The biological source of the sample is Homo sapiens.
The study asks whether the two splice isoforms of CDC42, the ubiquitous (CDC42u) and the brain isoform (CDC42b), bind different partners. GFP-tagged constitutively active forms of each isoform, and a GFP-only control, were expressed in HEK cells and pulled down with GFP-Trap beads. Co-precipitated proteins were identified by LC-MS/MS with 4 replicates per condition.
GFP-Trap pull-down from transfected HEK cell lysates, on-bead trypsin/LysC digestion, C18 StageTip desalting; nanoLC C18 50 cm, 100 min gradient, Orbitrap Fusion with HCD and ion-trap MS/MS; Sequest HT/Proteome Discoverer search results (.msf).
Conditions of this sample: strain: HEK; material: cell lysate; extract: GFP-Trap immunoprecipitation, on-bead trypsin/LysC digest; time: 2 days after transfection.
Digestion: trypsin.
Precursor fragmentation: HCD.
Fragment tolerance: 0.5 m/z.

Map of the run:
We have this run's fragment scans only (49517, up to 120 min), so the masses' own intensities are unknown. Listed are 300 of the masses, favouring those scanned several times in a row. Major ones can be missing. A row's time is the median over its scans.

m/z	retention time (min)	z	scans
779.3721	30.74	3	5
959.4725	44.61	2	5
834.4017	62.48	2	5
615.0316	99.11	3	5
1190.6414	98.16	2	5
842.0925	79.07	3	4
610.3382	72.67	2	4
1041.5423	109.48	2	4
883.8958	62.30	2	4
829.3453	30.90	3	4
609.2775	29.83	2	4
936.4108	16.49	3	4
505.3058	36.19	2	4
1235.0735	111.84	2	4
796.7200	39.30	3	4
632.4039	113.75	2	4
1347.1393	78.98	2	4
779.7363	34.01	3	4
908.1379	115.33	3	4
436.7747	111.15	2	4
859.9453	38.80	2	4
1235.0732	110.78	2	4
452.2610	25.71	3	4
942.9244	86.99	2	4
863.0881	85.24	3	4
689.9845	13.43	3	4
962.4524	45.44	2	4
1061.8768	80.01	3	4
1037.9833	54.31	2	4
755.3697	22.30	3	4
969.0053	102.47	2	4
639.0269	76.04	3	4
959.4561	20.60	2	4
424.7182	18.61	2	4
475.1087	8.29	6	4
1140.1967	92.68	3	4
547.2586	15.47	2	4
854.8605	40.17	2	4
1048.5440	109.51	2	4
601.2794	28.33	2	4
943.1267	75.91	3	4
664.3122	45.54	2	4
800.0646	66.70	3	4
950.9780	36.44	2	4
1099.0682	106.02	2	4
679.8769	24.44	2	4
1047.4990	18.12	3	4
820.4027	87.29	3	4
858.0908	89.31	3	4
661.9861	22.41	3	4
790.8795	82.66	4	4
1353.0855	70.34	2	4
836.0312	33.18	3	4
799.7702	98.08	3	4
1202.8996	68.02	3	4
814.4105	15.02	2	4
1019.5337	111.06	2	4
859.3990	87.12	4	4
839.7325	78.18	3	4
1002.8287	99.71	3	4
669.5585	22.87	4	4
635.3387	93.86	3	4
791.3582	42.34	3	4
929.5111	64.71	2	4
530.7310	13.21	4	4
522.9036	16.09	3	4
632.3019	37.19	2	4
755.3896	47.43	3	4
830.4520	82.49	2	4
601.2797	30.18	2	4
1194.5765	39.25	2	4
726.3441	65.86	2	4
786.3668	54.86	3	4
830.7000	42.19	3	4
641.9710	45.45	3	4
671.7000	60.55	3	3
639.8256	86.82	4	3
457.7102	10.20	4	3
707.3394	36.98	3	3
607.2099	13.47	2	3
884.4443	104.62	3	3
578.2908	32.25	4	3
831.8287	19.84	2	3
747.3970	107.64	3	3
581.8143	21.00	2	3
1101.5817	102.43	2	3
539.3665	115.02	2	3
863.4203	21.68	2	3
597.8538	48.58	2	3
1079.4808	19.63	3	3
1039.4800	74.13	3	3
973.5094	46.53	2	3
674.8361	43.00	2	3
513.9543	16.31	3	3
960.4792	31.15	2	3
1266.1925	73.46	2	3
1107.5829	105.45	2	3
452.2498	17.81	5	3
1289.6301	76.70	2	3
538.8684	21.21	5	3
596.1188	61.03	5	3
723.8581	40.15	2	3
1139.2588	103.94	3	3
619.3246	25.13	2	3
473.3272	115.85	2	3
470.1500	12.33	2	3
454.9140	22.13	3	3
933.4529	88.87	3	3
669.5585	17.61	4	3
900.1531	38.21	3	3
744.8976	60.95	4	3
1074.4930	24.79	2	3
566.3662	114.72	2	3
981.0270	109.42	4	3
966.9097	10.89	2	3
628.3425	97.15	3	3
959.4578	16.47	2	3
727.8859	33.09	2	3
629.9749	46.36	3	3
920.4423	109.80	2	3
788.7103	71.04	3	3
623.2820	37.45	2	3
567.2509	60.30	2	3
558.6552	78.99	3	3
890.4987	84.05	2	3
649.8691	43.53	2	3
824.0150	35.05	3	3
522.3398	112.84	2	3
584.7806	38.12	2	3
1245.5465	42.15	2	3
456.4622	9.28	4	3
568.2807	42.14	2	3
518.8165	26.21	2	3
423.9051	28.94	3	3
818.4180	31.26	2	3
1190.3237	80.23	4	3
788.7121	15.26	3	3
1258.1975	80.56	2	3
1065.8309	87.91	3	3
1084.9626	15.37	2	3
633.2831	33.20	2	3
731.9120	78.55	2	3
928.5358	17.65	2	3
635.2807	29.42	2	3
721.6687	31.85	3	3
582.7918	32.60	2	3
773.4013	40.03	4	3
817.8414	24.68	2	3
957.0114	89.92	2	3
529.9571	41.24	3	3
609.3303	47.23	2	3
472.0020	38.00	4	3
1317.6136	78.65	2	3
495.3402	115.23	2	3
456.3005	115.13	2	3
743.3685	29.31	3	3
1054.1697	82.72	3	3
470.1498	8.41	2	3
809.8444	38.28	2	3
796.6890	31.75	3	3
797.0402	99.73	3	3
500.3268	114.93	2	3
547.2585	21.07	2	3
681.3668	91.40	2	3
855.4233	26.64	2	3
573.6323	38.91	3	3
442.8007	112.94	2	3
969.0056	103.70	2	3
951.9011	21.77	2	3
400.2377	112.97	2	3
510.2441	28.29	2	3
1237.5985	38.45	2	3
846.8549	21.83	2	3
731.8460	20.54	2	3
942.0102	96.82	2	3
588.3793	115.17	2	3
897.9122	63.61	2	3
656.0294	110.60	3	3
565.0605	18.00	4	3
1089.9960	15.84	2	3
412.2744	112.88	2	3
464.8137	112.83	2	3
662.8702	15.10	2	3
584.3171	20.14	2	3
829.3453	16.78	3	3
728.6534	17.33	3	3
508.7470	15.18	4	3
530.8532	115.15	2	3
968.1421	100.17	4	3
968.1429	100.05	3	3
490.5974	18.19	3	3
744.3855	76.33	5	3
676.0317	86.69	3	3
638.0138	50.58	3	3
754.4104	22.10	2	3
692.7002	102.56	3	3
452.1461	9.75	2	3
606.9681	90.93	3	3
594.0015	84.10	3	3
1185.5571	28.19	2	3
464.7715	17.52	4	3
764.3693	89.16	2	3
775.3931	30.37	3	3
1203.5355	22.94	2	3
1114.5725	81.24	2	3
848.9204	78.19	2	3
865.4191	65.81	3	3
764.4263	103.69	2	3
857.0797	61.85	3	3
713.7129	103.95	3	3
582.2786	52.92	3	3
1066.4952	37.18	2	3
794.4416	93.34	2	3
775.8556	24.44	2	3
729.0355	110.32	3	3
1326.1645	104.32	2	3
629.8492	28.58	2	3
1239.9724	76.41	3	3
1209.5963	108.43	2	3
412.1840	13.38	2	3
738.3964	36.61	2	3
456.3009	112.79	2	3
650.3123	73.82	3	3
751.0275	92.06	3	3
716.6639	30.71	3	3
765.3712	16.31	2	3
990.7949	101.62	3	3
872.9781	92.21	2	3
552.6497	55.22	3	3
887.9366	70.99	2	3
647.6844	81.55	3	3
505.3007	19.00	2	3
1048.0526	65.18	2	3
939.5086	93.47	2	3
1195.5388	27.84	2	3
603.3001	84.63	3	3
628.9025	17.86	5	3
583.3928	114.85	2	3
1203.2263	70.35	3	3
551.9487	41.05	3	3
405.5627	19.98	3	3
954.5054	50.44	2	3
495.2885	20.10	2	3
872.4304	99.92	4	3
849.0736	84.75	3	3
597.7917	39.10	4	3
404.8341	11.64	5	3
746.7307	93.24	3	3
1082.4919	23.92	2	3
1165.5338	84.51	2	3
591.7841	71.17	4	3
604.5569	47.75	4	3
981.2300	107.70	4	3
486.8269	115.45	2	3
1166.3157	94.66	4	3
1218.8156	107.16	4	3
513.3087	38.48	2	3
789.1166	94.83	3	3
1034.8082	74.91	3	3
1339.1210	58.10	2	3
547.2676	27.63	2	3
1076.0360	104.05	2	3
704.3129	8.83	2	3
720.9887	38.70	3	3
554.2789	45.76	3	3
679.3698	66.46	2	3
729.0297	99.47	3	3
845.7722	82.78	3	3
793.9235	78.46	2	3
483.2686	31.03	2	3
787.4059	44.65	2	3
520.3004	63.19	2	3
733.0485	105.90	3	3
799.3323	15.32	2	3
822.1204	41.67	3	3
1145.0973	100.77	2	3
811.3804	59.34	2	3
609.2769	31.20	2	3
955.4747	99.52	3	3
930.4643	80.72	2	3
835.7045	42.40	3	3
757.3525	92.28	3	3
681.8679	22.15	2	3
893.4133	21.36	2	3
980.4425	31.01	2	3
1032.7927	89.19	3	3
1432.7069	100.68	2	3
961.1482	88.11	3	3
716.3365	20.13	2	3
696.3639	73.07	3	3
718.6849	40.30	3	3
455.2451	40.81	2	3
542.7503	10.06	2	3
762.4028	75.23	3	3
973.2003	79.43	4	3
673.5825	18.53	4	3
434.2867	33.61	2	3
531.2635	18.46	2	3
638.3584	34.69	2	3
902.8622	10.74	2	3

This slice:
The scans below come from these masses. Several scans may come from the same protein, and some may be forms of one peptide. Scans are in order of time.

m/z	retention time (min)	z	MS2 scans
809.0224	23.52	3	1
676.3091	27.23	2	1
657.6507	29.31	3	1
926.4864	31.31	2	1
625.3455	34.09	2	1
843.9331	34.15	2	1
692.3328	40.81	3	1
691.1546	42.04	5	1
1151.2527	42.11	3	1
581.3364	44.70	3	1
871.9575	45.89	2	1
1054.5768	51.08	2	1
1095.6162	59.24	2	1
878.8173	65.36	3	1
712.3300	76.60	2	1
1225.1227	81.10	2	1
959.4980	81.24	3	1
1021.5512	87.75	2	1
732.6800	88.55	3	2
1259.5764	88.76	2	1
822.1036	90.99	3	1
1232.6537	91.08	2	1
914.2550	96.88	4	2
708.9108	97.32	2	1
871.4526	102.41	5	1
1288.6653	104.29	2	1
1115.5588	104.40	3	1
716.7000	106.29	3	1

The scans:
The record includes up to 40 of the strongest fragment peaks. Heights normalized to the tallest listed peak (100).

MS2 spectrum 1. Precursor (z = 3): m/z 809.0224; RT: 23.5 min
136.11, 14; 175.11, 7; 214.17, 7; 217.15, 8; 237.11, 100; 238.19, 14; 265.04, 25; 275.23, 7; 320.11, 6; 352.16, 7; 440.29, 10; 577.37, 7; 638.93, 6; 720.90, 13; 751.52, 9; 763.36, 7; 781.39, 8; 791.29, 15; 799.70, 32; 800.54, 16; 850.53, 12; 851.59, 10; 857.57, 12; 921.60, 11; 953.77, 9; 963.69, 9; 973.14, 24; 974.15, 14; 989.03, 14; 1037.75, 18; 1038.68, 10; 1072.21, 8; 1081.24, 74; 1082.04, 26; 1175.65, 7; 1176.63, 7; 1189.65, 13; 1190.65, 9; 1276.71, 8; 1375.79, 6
Call: TYSECEDGTYSPEISWHHRK, high
Source protein: Phosphatidylserine synthase 1 (PTDSS1, P48651)
Matched peaks: {"136.11": "immonium Y", "237.11": "a2", "265.04": "b2", "352.16": "b3", "440.29": "y3", "577.37": "y4", "638.93": "y10²⁺", "763.36": "y5", "799.70": "y13²⁺", "850.53": "y6", "921.60": "y15²⁺", "963.69": "y7", "973.14": "y16²⁺", "1037.75": "y17²⁺", "1072.21": "y18-H2O²⁺", "1081.24": "y18²⁺", "1189.65": "y9", "1190.65": "y9 iso1", "1276.71": "y10"}

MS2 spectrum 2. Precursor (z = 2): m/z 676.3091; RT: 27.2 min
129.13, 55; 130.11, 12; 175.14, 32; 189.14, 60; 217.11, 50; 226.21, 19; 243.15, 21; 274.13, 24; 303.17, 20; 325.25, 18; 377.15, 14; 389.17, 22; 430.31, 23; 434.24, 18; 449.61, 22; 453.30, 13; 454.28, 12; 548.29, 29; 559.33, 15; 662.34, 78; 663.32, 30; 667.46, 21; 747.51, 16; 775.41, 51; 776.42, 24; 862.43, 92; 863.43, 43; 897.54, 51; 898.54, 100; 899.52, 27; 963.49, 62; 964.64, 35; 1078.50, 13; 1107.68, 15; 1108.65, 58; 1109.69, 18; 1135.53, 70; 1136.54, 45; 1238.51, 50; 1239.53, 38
Call: LCGDTSLNNMQR, high
Source protein: Importin-5 (IPO5, O00410)
Matched peaks: {"175.14": "y1", "189.14": "a2", "217.11": "b2", "274.13": "b3", "303.17": "y2", "389.17": "b4", "434.24": "y3", "548.29": "y4", "559.33": "b6-H2O or y10-H2O²⁺", "662.34": "y5", "663.32": "y5 iso1", "667.46": "p-H2O²⁺", "775.41": "y6", "776.42": "y6 iso1", "862.43": "y7", "863.43": "y7 iso1", "963.49": "y8", "964.64": "y8 iso1", "1078.50": "y9", "1135.53": "y10", "1136.54": "y10 iso1", "1238.51": "y11", "1239.53": "y11 iso1"}

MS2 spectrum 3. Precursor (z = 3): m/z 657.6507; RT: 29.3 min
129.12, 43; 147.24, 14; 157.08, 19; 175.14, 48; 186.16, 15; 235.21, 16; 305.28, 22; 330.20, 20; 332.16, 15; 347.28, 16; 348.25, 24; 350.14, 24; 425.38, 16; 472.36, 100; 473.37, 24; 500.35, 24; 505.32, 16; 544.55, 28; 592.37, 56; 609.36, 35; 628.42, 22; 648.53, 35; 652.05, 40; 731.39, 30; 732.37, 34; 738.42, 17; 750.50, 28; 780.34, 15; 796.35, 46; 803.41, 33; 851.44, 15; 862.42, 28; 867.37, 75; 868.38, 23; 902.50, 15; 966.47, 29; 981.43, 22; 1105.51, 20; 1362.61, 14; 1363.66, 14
Call: RMLVQCMQDQEHPSIR, high
Source protein: Importin-5 (IPO5, O00410)
Matched peaks: {"129.12": "a1", "157.08": "y1-H2O", "175.14": "y1", "305.28": "y5²⁺", "472.36": "y4", "473.37": "y4 iso1", "500.35": "b4", "544.55": "b9-H2O²⁺", "592.37": "y5-NH3", "609.36": "y5", "628.42": "b5", "652.05": "p-H2O³⁺", "731.39": "b6", "738.42": "y6", "750.50": "b12²⁺", "862.42": "b7", "981.43": "y8", "1105.51": "b9", "1362.61": "b11", "1363.66": "b11 iso1"}

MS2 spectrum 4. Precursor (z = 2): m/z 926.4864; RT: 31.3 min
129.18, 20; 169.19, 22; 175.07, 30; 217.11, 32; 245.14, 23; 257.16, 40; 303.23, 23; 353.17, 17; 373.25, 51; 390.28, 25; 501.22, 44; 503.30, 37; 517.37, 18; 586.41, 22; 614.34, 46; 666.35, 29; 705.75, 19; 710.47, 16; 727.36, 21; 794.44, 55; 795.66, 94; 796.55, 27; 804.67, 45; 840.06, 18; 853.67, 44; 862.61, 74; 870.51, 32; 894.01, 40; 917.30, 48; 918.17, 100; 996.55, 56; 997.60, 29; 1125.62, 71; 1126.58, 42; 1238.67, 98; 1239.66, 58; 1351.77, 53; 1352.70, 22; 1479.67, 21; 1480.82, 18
Call: LMQQLLESDKYAERK, very high
Source protein: Stalled ribosome sensor GCN1 (GCN1, Q92616)
Matched peaks: {"129.18": "y1-H2O", "217.11": "a2", "245.14": "b2", "303.23": "y2", "373.25": "b3", "501.22": "b4", "503.30": "y4", "586.41": "a5", "614.34": "b5", "666.35": "y5", "710.47": "b6-NH3", "727.36": "b6", "794.44": "y6", "804.67": "y13²⁺", "853.67": "b14²⁺", "917.30": "p-H2O²⁺", "996.55": "y8", "997.60": "y8 iso1", "1125.62": "y9", "1126.58": "y9 iso1", "1238.67": "y10", "1239.66": "y10 iso1", "1351.77": "y11", "1352.70": "y11 iso1", "1479.67": "y12", "1480.82": "y12 iso1"}

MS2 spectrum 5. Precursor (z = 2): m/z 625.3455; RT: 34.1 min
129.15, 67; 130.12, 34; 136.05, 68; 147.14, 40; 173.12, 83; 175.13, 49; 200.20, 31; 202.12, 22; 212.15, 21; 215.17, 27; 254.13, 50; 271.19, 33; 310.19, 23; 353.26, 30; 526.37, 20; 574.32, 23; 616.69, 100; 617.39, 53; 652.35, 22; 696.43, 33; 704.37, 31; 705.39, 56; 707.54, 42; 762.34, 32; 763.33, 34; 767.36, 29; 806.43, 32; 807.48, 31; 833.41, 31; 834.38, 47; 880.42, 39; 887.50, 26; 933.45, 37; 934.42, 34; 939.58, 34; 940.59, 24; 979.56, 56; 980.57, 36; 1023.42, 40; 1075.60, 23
Call: NRVLAGLYMGR, very high
Source protein: Stalled ribosome sensor GCN1 (GCN1, Q92616)
Matched peaks: {"136.05": "immonium Y", "175.13": "y1", "215.17": "y2-NH3", "254.13": "b2-NH3", "271.19": "b2", "353.26": "b3-NH3", "526.37": "y4 or a5", "616.69": "p-H2O²⁺", "696.43": "y6", "767.36": "y7", "880.42": "y8", "887.50": "b8", "979.56": "y9", "980.57": "y9 iso1", "1075.60": "b10"}

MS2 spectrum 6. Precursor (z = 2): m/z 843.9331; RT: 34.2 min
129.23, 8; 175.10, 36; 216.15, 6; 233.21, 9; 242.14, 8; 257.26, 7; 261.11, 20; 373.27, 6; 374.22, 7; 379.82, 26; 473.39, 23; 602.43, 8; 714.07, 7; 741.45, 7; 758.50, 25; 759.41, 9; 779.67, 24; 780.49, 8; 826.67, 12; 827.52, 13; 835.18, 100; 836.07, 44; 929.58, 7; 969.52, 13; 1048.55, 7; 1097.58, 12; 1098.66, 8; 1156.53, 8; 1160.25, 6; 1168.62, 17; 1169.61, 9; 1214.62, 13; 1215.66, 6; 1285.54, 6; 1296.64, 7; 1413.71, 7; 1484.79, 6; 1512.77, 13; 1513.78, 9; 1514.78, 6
Call: EMLQAQLDREAQVR, very high
Source protein: Stalled ribosome sensor GCN1 (GCN1, Q92616)
Matched peaks: {"175.10": "y1", "233.21": "a2", "257.26": "y2-NH3", "261.11": "b2", "374.22": "b3", "473.39": "y4", "602.43": "y5", "714.07": "y12²⁺", "741.45": "y6-NH3", "758.50": "y6", "759.41": "y6 iso1", "779.67": "y13²⁺", "835.18": "p-H2O²⁺", "929.58": "b8", "969.52": "y8-NH3", "1097.58": "y9-NH3", "1098.66": "y9-NH3 iso1", "1168.62": "y10-NH3", "1169.61": "y10-NH3 iso1", "1214.62": "b10", "1215.66": "b10 iso1", "1285.54": "b11", "1296.64": "y11-NH3", "1413.71": "b12", "1484.79": "a13", "1512.77": "b13", "1513.78": "b13 iso1"}

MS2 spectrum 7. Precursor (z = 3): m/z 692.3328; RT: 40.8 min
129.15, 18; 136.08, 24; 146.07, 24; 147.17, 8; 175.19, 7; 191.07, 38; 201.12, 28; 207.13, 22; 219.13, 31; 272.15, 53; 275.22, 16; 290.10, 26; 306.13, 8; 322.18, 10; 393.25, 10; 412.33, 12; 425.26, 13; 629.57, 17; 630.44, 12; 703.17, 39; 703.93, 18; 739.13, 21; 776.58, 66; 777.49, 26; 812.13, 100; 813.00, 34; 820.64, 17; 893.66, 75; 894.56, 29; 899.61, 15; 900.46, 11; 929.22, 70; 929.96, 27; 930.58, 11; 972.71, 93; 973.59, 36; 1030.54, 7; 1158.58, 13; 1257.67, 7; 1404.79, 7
Call: MSAYAFFVQTCREEHKK, high
Source protein: High mobility group protein B3 (HMGB3, O15347)
Matched peaks: {"129.15": "y1-H2O", "136.08": "immonium Y", "191.07": "a2", "201.12": "b2-H2O", "207.13": "y3²⁺", "219.13": "b2", "272.15": "b3-H2O", "275.22": "y2", "290.10": "b3", "412.33": "y3", "425.26": "a4", "629.57": "y10²⁺", "703.17": "y11²⁺ or b12²⁺", "776.58": "y12²⁺", "812.13": "y13²⁺", "893.66": "y14²⁺", "929.22": "y15²⁺ or y7", "972.71": "y16²⁺", "1030.54": "y8", "1158.58": "y9", "1257.67": "y10", "1404.79": "y11"}

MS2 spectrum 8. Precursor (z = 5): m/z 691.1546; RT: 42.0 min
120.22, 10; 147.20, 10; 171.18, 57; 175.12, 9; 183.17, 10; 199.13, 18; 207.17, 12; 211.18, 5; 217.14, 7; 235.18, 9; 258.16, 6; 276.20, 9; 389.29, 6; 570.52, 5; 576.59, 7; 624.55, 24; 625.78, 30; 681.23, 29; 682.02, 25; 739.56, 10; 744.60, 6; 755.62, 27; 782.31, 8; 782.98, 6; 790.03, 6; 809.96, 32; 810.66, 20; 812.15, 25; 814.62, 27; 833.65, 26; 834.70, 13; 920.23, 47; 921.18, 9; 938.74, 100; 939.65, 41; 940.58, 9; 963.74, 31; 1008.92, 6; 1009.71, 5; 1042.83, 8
Call: VVQTDETARKPDHVPISSEDERNAIFQLEK, high
Source protein: Ubiquitin-like modifier-activating enzyme 6 (UBA6, A0AVT1)
Matched peaks: {"120.22": "immonium F", "147.20": "y1", "171.18": "a2", "199.13": "b2", "258.16": "y2-H2O", "276.20": "y2", "624.55": "y10²⁺", "739.56": "b13²⁺", "790.03": "y13²⁺", "833.65": "y14²⁺", "938.74": "y16²⁺", "1008.92": "y26³⁺", "1042.83": "y27³⁺"}

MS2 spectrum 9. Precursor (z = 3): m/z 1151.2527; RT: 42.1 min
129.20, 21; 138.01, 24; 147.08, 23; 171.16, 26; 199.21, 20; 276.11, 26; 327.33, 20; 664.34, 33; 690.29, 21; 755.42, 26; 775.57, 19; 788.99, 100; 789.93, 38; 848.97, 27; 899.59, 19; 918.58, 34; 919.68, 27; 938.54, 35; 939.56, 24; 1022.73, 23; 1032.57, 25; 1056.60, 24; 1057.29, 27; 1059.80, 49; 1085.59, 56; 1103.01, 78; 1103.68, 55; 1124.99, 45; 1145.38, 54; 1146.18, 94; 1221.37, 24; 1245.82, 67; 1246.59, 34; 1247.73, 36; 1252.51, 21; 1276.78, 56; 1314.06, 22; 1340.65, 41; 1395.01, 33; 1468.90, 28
Same neutral mass as scan 8, in a different charge state and at about the same time. The peaks in common include that scan's b2, y1, y2 and y16²⁺.
Call: VVQTDETARKPDHVPISSEDERNAIFQLEK, high
Source protein: Ubiquitin-like modifier-activating enzyme 6 (UBA6, A0AVT1)
Matched peaks: {"147.08": "y1", "171.16": "a2", "199.21": "b2", "276.11": "y2", "664.34": "y5", "755.42": "b7-H2O", "775.57": "y20³⁺", "788.99": "b14²⁺", "938.54": "y16²⁺", "1056.60": "y18²⁺", "1059.80": "b28³⁺", "1085.59": "y28³⁺", "1103.01": "b20²⁺", "1145.38": "p-H2O³⁺", "1245.82": "b22²⁺", "1247.73": "y10", "1340.65": "b12", "1395.01": "b25²⁺"}

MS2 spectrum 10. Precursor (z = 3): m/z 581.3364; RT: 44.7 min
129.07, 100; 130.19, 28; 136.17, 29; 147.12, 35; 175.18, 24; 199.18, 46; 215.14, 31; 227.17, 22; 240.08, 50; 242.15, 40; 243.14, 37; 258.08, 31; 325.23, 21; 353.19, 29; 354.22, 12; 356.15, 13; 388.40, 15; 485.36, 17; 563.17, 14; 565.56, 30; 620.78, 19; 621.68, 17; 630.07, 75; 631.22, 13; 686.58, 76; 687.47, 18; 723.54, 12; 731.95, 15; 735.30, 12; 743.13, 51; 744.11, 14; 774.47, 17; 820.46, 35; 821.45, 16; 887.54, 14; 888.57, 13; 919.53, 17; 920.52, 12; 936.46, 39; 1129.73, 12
Call: EQIIELELKEEIKK, very high
Source protein: Stalled ribosome sensor GCN1 (GCN1, Q92616)
Matched peaks: {"129.07": "y1-H2O", "147.12": "y1", "240.08": "b2-H2O", "258.08": "b2", "353.19": "b3-H2O", "388.40": "y3", "565.56": "y9²⁺", "630.07": "y10²⁺", "686.58": "y11²⁺", "743.13": "y12²⁺", "774.47": "y6", "887.54": "y7", "1129.73": "y9"}

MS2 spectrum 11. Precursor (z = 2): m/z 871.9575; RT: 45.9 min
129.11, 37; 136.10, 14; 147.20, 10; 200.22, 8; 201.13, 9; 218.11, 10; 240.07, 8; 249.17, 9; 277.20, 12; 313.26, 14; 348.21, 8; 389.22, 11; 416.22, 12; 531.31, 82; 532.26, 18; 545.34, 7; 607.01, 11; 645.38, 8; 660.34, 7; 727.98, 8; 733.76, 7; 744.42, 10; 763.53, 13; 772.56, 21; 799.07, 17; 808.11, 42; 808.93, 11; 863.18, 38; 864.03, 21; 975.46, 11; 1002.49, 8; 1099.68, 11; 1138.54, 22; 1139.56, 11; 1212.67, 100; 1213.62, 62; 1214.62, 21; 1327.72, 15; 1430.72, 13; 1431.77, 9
Call: KALCDPLEEVREAAAK, high
Source protein: Stalled ribosome sensor GCN1 (GCN1, Q92616)
Matched peaks: {"129.11": "y1-H2O", "147.20": "y1", "200.22": "b2", "201.13": "y2-NH3", "218.11": "y2", "313.26": "b3", "416.22": "b4", "531.31": "b5", "532.26": "b5 iso1", "607.01": "y11²⁺", "645.38": "y6", "727.98": "b13²⁺", "744.42": "y7", "763.53": "b14²⁺ or y14-H2O²⁺", "772.56": "y14²⁺", "799.07": "b15²⁺ or y15-H2O²⁺", "808.11": "y15²⁺", "863.18": "p-H2O²⁺", "1002.49": "y9", "1212.67": "y11", "1213.62": "y11 iso1", "1327.72": "y12", "1430.72": "y13", "1431.77": "y13 iso1"}

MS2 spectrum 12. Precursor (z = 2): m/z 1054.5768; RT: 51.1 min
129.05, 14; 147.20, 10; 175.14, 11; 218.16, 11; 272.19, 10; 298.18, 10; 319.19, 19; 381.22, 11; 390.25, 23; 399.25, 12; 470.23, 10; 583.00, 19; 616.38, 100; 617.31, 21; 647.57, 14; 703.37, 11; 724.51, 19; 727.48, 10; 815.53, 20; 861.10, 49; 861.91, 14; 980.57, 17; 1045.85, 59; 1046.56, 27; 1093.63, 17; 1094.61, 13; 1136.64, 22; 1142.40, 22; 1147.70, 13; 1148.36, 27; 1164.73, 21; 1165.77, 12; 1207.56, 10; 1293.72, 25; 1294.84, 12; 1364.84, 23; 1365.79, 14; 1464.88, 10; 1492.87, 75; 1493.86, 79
Call: RALQAAIQQLAEAQPEATAK, very high
Source protein: Stalled ribosome sensor GCN1 (GCN1, Q92616)
Matched peaks: {"129.05": "y1-H2O or a1", "147.20": "y1", "218.16": "y2", "319.19": "y3", "390.25": "y4", "583.00": "b11²⁺", "616.38": "y6", "617.31": "y6 iso1", "647.57": "b12²⁺", "724.51": "b7", "727.48": "y7-NH3", "815.53": "y8", "980.57": "b9", "1045.85": "p-H2O²⁺", "1093.63": "b10", "1094.61": "b10 iso1", "1147.70": "b11-NH3", "1164.73": "b11", "1165.77": "b11 iso1", "1293.72": "b12", "1294.84": "b12 iso1", "1364.84": "b13", "1365.79": "b13 iso1", "1464.88": "a14", "1492.87": "b14", "1493.86": "b14 iso1"}

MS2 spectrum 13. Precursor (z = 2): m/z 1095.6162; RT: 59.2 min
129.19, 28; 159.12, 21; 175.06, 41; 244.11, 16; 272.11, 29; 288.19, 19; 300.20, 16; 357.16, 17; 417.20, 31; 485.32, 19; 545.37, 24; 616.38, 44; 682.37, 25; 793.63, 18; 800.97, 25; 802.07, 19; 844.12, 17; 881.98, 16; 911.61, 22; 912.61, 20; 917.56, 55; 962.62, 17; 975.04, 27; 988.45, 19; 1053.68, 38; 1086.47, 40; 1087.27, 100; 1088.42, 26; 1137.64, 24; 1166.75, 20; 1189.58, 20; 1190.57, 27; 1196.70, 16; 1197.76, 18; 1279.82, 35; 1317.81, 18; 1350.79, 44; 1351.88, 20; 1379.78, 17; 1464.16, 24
Call: KLDAGNQLALIEELHKEIR, very high
Source protein: Stalled ribosome sensor GCN1 (GCN1, Q92616)
Matched peaks: {"175.06": "y1", "288.19": "y2", "357.16": "b3", "417.20": "y3", "485.32": "b5", "545.37": "y4", "682.37": "y5", "881.98": "y15²⁺", "911.61": "b9", "917.56": "y16²⁺", "975.04": "y17²⁺", "1053.68": "y8", "1086.47": "p-H2O²⁺", "1137.64": "b11", "1166.75": "y9", "1279.82": "y10", "1350.79": "y11", "1351.88": "y11 iso1"}

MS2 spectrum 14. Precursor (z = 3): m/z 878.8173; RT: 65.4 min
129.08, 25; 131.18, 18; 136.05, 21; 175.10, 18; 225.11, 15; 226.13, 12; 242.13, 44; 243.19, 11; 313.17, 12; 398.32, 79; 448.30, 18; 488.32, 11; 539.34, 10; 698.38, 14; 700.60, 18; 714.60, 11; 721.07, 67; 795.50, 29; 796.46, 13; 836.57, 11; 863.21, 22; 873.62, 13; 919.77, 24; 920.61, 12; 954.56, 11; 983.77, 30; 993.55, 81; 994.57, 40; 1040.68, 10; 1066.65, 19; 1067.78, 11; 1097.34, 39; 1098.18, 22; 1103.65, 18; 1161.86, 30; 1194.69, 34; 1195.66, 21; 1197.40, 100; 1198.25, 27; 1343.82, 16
Call: LQAENLQLRQPPGPVPTPPLPSER, very high
Source protein: ARF GTPase-activating protein GIT1 (GIT1, Q9Y2X7)
Matched peaks: {"175.10": "y1", "225.11": "b2-NH3", "242.13": "b2", "313.17": "b3", "398.32": "y7²⁺", "488.32": "y4", "539.34": "b5-NH3", "698.38": "y6", "714.60": "b13-H2O²⁺", "721.07": "y14²⁺", "795.50": "y7", "796.46": "y7 iso1", "863.21": "y16²⁺", "919.77": "y17²⁺", "983.77": "y18²⁺", "993.55": "y9", "994.57": "y9 iso1", "1066.65": "b9", "1067.78": "b9 iso1", "1097.34": "y20²⁺", "1161.86": "y21²⁺", "1194.69": "b10", "1195.66": "b10 iso1", "1197.40": "y22²⁺", "1343.82": "y13"}

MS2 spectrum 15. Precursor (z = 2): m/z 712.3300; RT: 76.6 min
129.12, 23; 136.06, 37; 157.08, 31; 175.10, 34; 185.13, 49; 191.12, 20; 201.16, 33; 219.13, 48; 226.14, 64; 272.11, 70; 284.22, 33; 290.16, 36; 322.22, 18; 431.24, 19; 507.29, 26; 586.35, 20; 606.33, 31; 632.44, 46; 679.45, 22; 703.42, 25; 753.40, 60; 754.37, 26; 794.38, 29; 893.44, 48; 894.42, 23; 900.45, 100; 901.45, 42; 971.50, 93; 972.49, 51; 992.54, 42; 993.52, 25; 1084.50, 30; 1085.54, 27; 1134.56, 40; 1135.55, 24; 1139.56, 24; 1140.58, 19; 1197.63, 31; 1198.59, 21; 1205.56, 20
Relative to scan 7, this peptide measures about 651.33 Da lighter. The peaks in common include that scan's b2 and b3. Shifted by that mass: scan 7's y9 to 507.29 (y4 here), y10 to 606.33 (y5 here), y11 to 753.40 (y6 here).
Call: MSAYAFFVQTCR, high
Source protein: High mobility group protein B3 (HMGB3, O15347)
Matched peaks: {"136.06": "immonium Y", "157.08": "y1-H2O", "175.10": "y1", "191.12": "a2", "201.16": "b2-H2O", "219.13": "b2", "272.11": "b3-H2O", "290.16": "b3", "507.29": "y4", "606.33": "y5", "703.42": "p-H2O²⁺", "753.40": "y6", "754.37": "y6 iso1", "900.45": "y7", "901.45": "y7 iso1", "971.50": "y8", "972.49": "y8 iso1", "1134.56": "y9", "1135.55": "y9 iso1", "1205.56": "y10"}

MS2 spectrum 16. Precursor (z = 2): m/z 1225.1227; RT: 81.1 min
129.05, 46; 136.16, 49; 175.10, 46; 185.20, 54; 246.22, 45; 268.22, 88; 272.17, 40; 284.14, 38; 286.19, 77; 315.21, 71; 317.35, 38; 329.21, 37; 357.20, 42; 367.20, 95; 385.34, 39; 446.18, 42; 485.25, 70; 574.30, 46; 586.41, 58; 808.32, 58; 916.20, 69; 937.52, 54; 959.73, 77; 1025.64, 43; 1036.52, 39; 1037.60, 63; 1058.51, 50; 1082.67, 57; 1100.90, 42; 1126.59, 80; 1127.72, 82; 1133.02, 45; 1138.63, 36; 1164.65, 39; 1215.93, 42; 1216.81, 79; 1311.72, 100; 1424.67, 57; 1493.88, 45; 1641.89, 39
Call: AITVFSPDGHLFQVEYAQEAVK, very high
Source protein: Proteasome subunit alpha type-7 (PSMA7, O14818) (or a close relative)
Matched peaks: {"129.05": "y1-H2O", "136.16": "immonium Y", "185.20": "b2", "246.22": "y2", "268.22": "b3-H2O", "286.19": "b3", "317.35": "y3", "367.20": "b4-H2O", "385.34": "b4", "446.18": "y4", "574.30": "y5", "808.32": "y7", "916.20": "y16²⁺", "937.52": "y8", "959.73": "y17²⁺", "1025.64": "b10", "1036.52": "y9", "1082.67": "y19²⁺", "1133.02": "y20²⁺", "1138.63": "b11", "1164.65": "y10", "1215.93": "p-H2O²⁺", "1311.72": "y11", "1424.67": "y12", "1641.89": "b15"}

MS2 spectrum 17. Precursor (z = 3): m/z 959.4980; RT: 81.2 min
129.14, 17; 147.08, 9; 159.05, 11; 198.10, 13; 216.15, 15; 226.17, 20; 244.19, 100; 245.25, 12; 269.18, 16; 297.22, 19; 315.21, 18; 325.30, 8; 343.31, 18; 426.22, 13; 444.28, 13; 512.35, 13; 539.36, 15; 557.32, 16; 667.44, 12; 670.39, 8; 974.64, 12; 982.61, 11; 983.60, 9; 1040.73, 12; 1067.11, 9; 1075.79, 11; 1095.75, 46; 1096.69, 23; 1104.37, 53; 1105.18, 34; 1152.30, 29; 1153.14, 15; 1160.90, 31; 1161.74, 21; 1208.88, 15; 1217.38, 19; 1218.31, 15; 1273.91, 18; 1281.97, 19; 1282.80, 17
Call: AGSVELLGAM[+15.9949]AYCAPKQLSSCLPNIVPK, high
Source protein: Stalled ribosome sensor GCN1 (GCN1, Q92616)
Matched peaks: {"129.14": "b2", "147.08": "y1", "198.10": "b3-H2O", "216.15": "b3", "226.17": "y2-H2O", "244.19": "y2", "297.22": "b4-H2O", "315.21": "b4", "325.30": "y3-H2O", "343.31": "y3", "426.22": "b5-H2O", "444.28": "b5", "539.36": "b6-H2O", "557.32": "b6", "667.44": "y6", "670.39": "b7", "1075.79": "y20²⁺", "1104.37": "y21²⁺", "1160.90": "y22²⁺", "1217.38": "y23²⁺", "1281.97": "y24²⁺"}

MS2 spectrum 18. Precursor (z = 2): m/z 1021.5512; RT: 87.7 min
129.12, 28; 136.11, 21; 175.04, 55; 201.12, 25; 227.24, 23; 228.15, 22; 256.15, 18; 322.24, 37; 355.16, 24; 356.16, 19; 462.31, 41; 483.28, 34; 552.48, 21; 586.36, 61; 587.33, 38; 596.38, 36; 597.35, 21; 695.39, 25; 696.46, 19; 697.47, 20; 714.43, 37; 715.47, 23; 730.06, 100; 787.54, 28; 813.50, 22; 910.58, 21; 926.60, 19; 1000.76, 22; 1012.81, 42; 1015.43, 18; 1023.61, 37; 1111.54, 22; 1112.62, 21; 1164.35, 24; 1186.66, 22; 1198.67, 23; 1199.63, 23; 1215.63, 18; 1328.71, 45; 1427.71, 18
Call: IIIEDLLEATRSPEVGMR, high
Source protein: Stalled ribosome sensor GCN1 (GCN1, Q92616)
Matched peaks: {"175.04": "y1", "227.24": "b2", "322.24": "b3-H2O", "462.31": "y4", "552.48": "y10²⁺", "697.47": "b6", "730.06": "y13²⁺", "787.54": "y14²⁺", "1012.81": "p-H2O²⁺", "1015.43": "y9-NH3", "1111.54": "b10", "1215.63": "y11-NH3", "1328.71": "y12-NH3"}

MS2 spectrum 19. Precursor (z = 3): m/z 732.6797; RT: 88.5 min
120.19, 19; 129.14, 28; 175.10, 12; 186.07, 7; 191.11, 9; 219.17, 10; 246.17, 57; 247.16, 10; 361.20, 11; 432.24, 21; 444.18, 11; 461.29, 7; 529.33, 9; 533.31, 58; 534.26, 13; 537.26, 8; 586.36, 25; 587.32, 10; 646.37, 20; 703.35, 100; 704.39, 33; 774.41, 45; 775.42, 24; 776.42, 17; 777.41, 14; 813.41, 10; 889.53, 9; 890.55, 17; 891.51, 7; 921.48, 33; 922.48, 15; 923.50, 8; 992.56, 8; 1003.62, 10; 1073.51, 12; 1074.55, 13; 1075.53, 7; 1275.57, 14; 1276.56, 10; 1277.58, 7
Call: KICALDD[-18.0106]NVCM[+15.9949]AFAGLTADAR, very low; KICALD[-18.0106]DNVCM[+15.9949]AFAGLTADAR, very low
Source protein: Proteasome subunit alpha type-7 (PSMA7, O14818), if the peptide is right
Matched peaks (best match): {"120.19": "immonium F", "175.10": "y1", "246.17": "y2", "361.20": "y3", "432.24": "y4", "461.29": "y9²⁺", "529.33": "b5 or b10²⁺", "533.31": "y5", "534.26": "y5 iso1", "646.37": "y6", "703.35": "y7", "704.39": "y7 iso1", "774.41": "y8", "775.42": "y8 iso1", "921.48": "y9", "922.48": "y9 iso1", "992.56": "y10", "1275.57": "b12", "1276.56": "b12 iso1"}

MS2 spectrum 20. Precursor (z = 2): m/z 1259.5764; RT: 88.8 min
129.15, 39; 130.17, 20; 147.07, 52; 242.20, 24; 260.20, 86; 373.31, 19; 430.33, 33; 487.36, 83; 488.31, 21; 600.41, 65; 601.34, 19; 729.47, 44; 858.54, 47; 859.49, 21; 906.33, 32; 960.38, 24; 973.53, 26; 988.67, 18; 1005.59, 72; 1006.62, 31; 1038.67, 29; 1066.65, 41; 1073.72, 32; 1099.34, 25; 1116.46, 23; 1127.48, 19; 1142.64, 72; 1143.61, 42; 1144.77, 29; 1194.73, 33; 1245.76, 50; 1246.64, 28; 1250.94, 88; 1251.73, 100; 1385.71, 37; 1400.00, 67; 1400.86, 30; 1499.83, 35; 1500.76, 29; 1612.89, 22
Call: CIEVM[+15.9949]GD[-18.0106]GCLNNEHFEELGGILK, very low; CIE[-18.0106]VM[+15.9949]GDGCLNNEHFEELGGILK, very low
Source protein: Importin-5 (IPO5, O00410), if the peptide is right
Matched peaks (best match): {"129.15": "y1-H2O", "147.07": "y1", "242.20": "y2-H2O", "260.20": "y2", "373.31": "y3", "430.33": "y4", "487.36": "y5", "488.31": "y5 iso1", "600.41": "y6", "601.34": "y6 iso1", "729.47": "y7", "858.54": "y8", "859.49": "y8 iso1", "906.33": "b9", "988.67": "y9-NH3", "1005.59": "y9", "1006.62": "y9 iso1", "1073.72": "b20²⁺", "1116.46": "b11-NH3", "1142.64": "y10", "1143.61": "y10 iso1", "1250.94": "p-H2O²⁺", "1385.71": "y12", "1499.83": "y13", "1500.76": "y13 iso1", "1612.89": "y14"}

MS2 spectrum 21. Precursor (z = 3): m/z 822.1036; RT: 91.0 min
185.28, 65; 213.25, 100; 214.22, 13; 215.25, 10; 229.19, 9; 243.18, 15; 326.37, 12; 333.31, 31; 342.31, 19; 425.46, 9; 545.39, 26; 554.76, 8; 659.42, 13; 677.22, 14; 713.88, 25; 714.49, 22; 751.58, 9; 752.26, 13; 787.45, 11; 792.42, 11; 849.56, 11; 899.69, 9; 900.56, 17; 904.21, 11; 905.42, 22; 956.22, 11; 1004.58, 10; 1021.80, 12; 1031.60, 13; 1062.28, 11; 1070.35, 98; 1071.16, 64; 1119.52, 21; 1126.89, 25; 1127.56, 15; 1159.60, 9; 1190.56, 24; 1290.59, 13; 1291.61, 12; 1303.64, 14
Call: LVLPMIKEHIMQMLQNPDWK, very high
Source protein: Importin-5 (IPO5, O00410)
Matched peaks: {"185.28": "a2", "213.25": "b2", "326.37": "b3", "333.31": "y2", "545.39": "y4", "659.42": "y5", "713.88": "y17³⁺", "751.58": "y18³⁺", "787.45": "y6", "899.69": "y14²⁺", "900.56": "y7", "956.22": "y15²⁺", "1021.80": "y16²⁺", "1031.60": "y8", "1070.35": "y17²⁺", "1126.89": "y18²⁺", "1159.60": "y9 or b19²⁺", "1290.59": "y10", "1291.61": "y10 iso1"}

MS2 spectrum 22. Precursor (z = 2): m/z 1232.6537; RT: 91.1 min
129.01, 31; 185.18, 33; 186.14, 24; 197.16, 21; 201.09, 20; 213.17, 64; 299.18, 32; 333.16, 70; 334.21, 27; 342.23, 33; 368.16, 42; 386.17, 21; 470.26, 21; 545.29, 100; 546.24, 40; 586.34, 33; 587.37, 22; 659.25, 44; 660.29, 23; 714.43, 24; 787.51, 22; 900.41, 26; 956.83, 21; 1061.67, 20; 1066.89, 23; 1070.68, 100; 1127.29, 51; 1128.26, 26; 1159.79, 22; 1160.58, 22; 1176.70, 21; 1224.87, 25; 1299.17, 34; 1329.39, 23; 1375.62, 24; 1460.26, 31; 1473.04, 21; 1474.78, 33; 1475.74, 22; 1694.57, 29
The same neutral mass as scan 21, in a different charge state and at about the same time. Shared peaks include that scan's b2, y2, y4, y5, y6 and y7.
Call: LVLPMIKEHIMQMLQNPDWK, high
Source protein: Importin-5 (IPO5, O00410)
Matched peaks: {"129.01": "y1-H2O", "185.18": "a2", "213.17": "b2", "333.16": "y2", "545.29": "y4", "546.24": "y4 iso1", "659.25": "y5", "660.29": "y5 iso1", "787.51": "y6", "900.41": "y7", "1061.67": "b9", "1159.79": "b19²⁺"}

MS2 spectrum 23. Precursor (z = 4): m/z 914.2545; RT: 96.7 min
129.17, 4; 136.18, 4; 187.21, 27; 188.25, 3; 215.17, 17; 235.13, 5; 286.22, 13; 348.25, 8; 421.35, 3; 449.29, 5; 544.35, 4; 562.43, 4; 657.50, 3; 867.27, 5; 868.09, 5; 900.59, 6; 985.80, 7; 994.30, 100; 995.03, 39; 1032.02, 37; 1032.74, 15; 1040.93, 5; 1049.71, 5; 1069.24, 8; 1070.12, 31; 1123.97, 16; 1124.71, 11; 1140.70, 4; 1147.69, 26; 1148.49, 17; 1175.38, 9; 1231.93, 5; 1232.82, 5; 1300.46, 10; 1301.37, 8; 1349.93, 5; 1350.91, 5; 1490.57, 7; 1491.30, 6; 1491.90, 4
Call: TLAYLLPAIVHINHQPYLERGDGPICLVLAPTR, high
Source protein: Probable ATP-dependent RNA helicase DDX17 (DDX17, Q92841)
Matched peaks: {"136.18": "immonium Y", "187.21": "a2 or y3²⁺", "215.17": "b2", "286.22": "b3", "421.35": "a4", "449.29": "b4", "544.35": "b5-H2O", "562.43": "b5", "867.27": "y23³⁺", "994.30": "y27³⁺", "1032.02": "y28³⁺", "1049.71": "y19²⁺", "1069.24": "y29³⁺", "1123.97": "y30³⁺", "1147.69": "y31³⁺", "1175.38": "y21²⁺", "1231.93": "y22²⁺", "1300.46": "y23²⁺", "1349.93": "y24²⁺", "1490.57": "y27²⁺"}

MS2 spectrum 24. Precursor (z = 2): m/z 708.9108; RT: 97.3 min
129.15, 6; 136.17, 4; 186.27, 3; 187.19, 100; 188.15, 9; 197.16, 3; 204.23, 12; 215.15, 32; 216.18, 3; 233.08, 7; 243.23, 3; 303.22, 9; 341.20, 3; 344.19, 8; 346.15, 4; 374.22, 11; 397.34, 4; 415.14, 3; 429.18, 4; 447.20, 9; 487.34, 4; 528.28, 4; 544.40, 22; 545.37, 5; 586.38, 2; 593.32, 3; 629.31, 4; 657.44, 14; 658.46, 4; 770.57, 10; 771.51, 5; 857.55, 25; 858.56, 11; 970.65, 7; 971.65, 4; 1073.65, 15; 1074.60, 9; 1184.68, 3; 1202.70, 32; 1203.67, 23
Call: TIECISLIGLAVGK, high
Source protein: Importin-5 (IPO5, O00410)
Matched peaks: {"129.15": "y1-H2O", "186.27": "y2-H2O", "187.19": "a2", "197.16": "b2-H2O", "204.23": "y2", "215.15": "b2", "303.22": "y3", "344.19": "b3", "374.22": "y4", "429.18": "b4-H2O", "447.20": "b4", "487.34": "y5", "544.40": "y6", "545.37": "y6 iso1", "629.31": "b6-H2O", "657.44": "y7", "770.57": "y8", "771.51": "y8 iso1", "857.55": "y9", "858.56": "y9 iso1", "970.65": "y10", "971.65": "y10 iso1", "1073.65": "y11", "1074.60": "y11 iso1", "1184.68": "y12-H2O", "1202.70": "y12", "1203.67": "y12 iso1"}

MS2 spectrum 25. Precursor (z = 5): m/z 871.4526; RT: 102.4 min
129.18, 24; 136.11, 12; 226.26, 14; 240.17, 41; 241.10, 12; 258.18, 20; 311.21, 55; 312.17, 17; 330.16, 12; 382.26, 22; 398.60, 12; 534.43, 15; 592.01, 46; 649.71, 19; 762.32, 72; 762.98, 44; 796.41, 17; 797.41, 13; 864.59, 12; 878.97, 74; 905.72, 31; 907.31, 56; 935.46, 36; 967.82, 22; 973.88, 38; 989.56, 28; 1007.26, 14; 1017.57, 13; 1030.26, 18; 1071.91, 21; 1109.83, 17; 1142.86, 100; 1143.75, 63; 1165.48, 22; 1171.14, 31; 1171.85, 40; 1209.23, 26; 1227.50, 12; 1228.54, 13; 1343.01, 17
Call: EQAASELIGQLYDHITEAVPQLHGEVLLDDRTHLTIGNR with an M+1 precursor, moderate; EQAASELIGQLYDHITEAVPQLHGEVLLDDRTHLTIGN[Deamidated]R, very low
Source protein: Probable proline--tRNA ligase, mitochondrial (PARS2, Q7L3T8)
Matched peaks (best match): {"136.11": "immonium Y", "240.17": "b2-H2O", "258.18": "b2", "311.21": "b3-H2O", "382.26": "b4-H2O", "534.43": "y9²⁺", "592.01": "y10²⁺", "762.32": "y20³⁺ or y13²⁺", "973.88": "y17²⁺", "1017.57": "y27³⁺", "1030.26": "y18²⁺", "1071.91": "y28³⁺", "1142.86": "y20²⁺", "1171.14": "y31³⁺", "1227.50": "b33³⁺ or y22²⁺", "1343.01": "y24²⁺"}

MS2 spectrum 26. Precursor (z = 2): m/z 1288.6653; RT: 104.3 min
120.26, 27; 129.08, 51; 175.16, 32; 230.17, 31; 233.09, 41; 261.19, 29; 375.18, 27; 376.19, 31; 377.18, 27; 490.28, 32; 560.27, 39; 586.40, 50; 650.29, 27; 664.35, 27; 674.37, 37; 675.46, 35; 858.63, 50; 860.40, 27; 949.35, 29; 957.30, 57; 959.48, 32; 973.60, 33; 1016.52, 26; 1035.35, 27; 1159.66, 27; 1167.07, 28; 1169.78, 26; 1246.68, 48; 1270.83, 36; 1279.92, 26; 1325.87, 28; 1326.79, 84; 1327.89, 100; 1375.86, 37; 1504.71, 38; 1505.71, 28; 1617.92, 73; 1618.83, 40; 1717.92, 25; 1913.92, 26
Call: LFNDSSPVVLEESWDALNAITKK, very high
Source protein: Stalled ribosome sensor GCN1 (GCN1, Q92616)
Matched peaks: {"120.26": "immonium F", "129.08": "y1-H2O", "233.09": "a2", "261.19": "b2", "375.18": "b3", "376.19": "y3", "490.28": "b4", "560.27": "y5", "664.35": "b6", "674.37": "y6", "858.63": "y8", "860.40": "b8", "957.30": "y17²⁺", "959.48": "b9", "973.60": "y9", "1035.35": "y19-H2O²⁺", "1159.66": "y10", "1246.68": "y11", "1279.92": "p-H2O²⁺", "1375.86": "y12", "1504.71": "y13", "1505.71": "y13 iso1", "1617.92": "y14", "1618.83": "y14 iso1"}

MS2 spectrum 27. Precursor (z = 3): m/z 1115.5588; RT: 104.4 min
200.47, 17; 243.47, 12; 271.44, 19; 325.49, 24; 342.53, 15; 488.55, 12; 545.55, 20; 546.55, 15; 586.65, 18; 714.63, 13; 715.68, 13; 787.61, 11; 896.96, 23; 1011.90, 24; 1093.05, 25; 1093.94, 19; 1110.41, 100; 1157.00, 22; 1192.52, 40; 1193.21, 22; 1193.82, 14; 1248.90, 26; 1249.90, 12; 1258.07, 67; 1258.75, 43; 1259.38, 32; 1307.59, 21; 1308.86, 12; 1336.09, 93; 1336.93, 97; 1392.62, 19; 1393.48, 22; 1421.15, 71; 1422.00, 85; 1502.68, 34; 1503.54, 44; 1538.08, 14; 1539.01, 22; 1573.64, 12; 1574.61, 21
Call: QAAAYGLGVMAQYGGDNYRPFCTEALPLLVR, high
Source protein: Importin-5 (IPO5, O00410)
Matched peaks: {"896.96": "y15²⁺", "1011.90": "y9", "1157.00": "y20²⁺", "1192.52": "y21²⁺", "1248.90": "y22-H2O²⁺", "1258.07": "y22²⁺", "1307.59": "b13-NH3 or y23²⁺", "1336.09": "y24²⁺", "1392.62": "y25²⁺", "1421.15": "y26²⁺", "1502.68": "y27²⁺", "1538.08": "y28²⁺", "1573.64": "y29²⁺"}

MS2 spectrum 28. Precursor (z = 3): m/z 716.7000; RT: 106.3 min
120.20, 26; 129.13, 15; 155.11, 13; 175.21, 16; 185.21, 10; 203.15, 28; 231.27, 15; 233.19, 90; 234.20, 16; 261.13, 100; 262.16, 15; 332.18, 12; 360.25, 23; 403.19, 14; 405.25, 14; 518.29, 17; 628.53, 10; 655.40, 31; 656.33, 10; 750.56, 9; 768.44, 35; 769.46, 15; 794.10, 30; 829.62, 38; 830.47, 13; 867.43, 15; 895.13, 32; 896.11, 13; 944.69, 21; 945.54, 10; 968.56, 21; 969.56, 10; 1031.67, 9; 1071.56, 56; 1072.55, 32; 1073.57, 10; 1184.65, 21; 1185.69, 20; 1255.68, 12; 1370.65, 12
Call: FLVMASEDALCTVLHLTER, high
Source protein: Stalled ribosome sensor GCN1 (GCN1, Q92616)
Matched peaks: {"175.21": "y1", "203.15": "y3²⁺", "233.19": "a2", "261.13": "b2", "332.18": "a3", "360.25": "b3", "405.25": "y3", "518.29": "y4", "628.53": "y11²⁺", "655.40": "y5", "656.33": "y5 iso1", "750.56": "y13²⁺", "768.44": "y6", "769.46": "y6 iso1", "794.10": "y14²⁺", "829.62": "y15²⁺", "867.43": "y7", "895.13": "y16²⁺", "944.69": "y17²⁺", "968.56": "y8", "969.56": "y8 iso1", "1071.56": "y9", "1072.55": "y9 iso1", "1184.65": "y10", "1185.69": "y10 iso1", "1255.68": "y11", "1370.65": "y12"}

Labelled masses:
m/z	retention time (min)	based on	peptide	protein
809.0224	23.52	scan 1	TYSECEDGTYSPEISWHHRK	PTDSS1
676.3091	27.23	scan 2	LCGDTSLNNMQR	IPO5
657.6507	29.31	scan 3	RMLVQCMQDQEHPSIR	IPO5
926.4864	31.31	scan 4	LMQQLLESDKYAERK	GCN1
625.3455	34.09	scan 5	NRVLAGLYMGR	GCN1
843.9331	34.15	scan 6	EMLQAQLDREAQVR	GCN1
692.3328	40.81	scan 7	MSAYAFFVQTCREEHKK	HMGB3
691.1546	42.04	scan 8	VVQTDETARKPDHVPISSEDERNAIFQLEK	UBA6
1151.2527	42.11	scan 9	VVQTDETARKPDHVPISSEDERNAIFQLEK	UBA6
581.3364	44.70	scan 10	EQIIELELKEEIKK	GCN1
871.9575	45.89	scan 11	KALCDPLEEVREAAAK	GCN1
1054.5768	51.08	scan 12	RALQAAIQQLAEAQPEATAK	GCN1
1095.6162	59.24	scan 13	KLDAGNQLALIEELHKEIR	GCN1
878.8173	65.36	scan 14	LQAENLQLRQPPGPVPTPPLPSER	GIT1
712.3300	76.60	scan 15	MSAYAFFVQTCR	HMGB3
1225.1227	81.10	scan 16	AITVFSPDGHLFQVEYAQEAVK	PSMA7 (or a close relative)
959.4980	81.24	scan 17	AGSVELLGAM[+15.9949]AYCAPKQLSSCLPNIVPK	GCN1
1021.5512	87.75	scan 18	IIIEDLLEATRSPEVGMR	GCN1
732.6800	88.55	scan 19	KICALDD[-18.0106]NVCM[+15.9949]AFAGLTADAR (only a guess)	PSMA7, if the peptide is right
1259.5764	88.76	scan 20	CIEVM[+15.9949]GD[-18.0106]GCLNNEHFEELGGILK (only a guess)	IPO5, if the peptide is right
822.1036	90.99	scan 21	LVLPMIKEHIMQMLQNPDWK	IPO5
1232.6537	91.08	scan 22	LVLPMIKEHIMQMLQNPDWK	IPO5
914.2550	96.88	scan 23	TLAYLLPAIVHINHQPYLERGDGPICLVLAPTR	DDX17
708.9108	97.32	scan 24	TIECISLIGLAVGK	IPO5
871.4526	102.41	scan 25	EQAASELIGQLYDHITEAVPQLHGEVLLDDRTHLTIGNR with an M+1 precursor (uncertain)	PARS2
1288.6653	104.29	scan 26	LFNDSSPVVLEESWDALNAITKK	GCN1
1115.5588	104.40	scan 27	QAAAYGLGVMAQYGGDNYRPFCTEALPLLVR	IPO5
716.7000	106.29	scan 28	FLVMASEDALCTVLHLTER	GCN1

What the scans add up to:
- Scans 2, 3, 21, 22, 24 and 27: 5 peptides of Importin-5 (IPO5, O00410). These scans cover residues 175-190, 265-276, 354-373, 557-570 and 923-953 of its 1097 residues. Scan 20 may belong here too.
- Scans 4, 5, 6, 10, 11, 12, 13, 17, 18, 26 and 28: 11 peptides of Stalled ribosome sensor GCN1 (GCN1, Q92616). These scans cover residues 68-87, 530-548, 803-816, 832-845, 1381-1395, 1515-1542, 1883-1893, 2012-2027, 2151-2168 and 2200-2240 of its 2671 residues.
- Scans 7 and 15: 2 peptides of High mobility group protein B3 (HMGB3, O15347). These scans cover residues 13-29 of its 200 residues.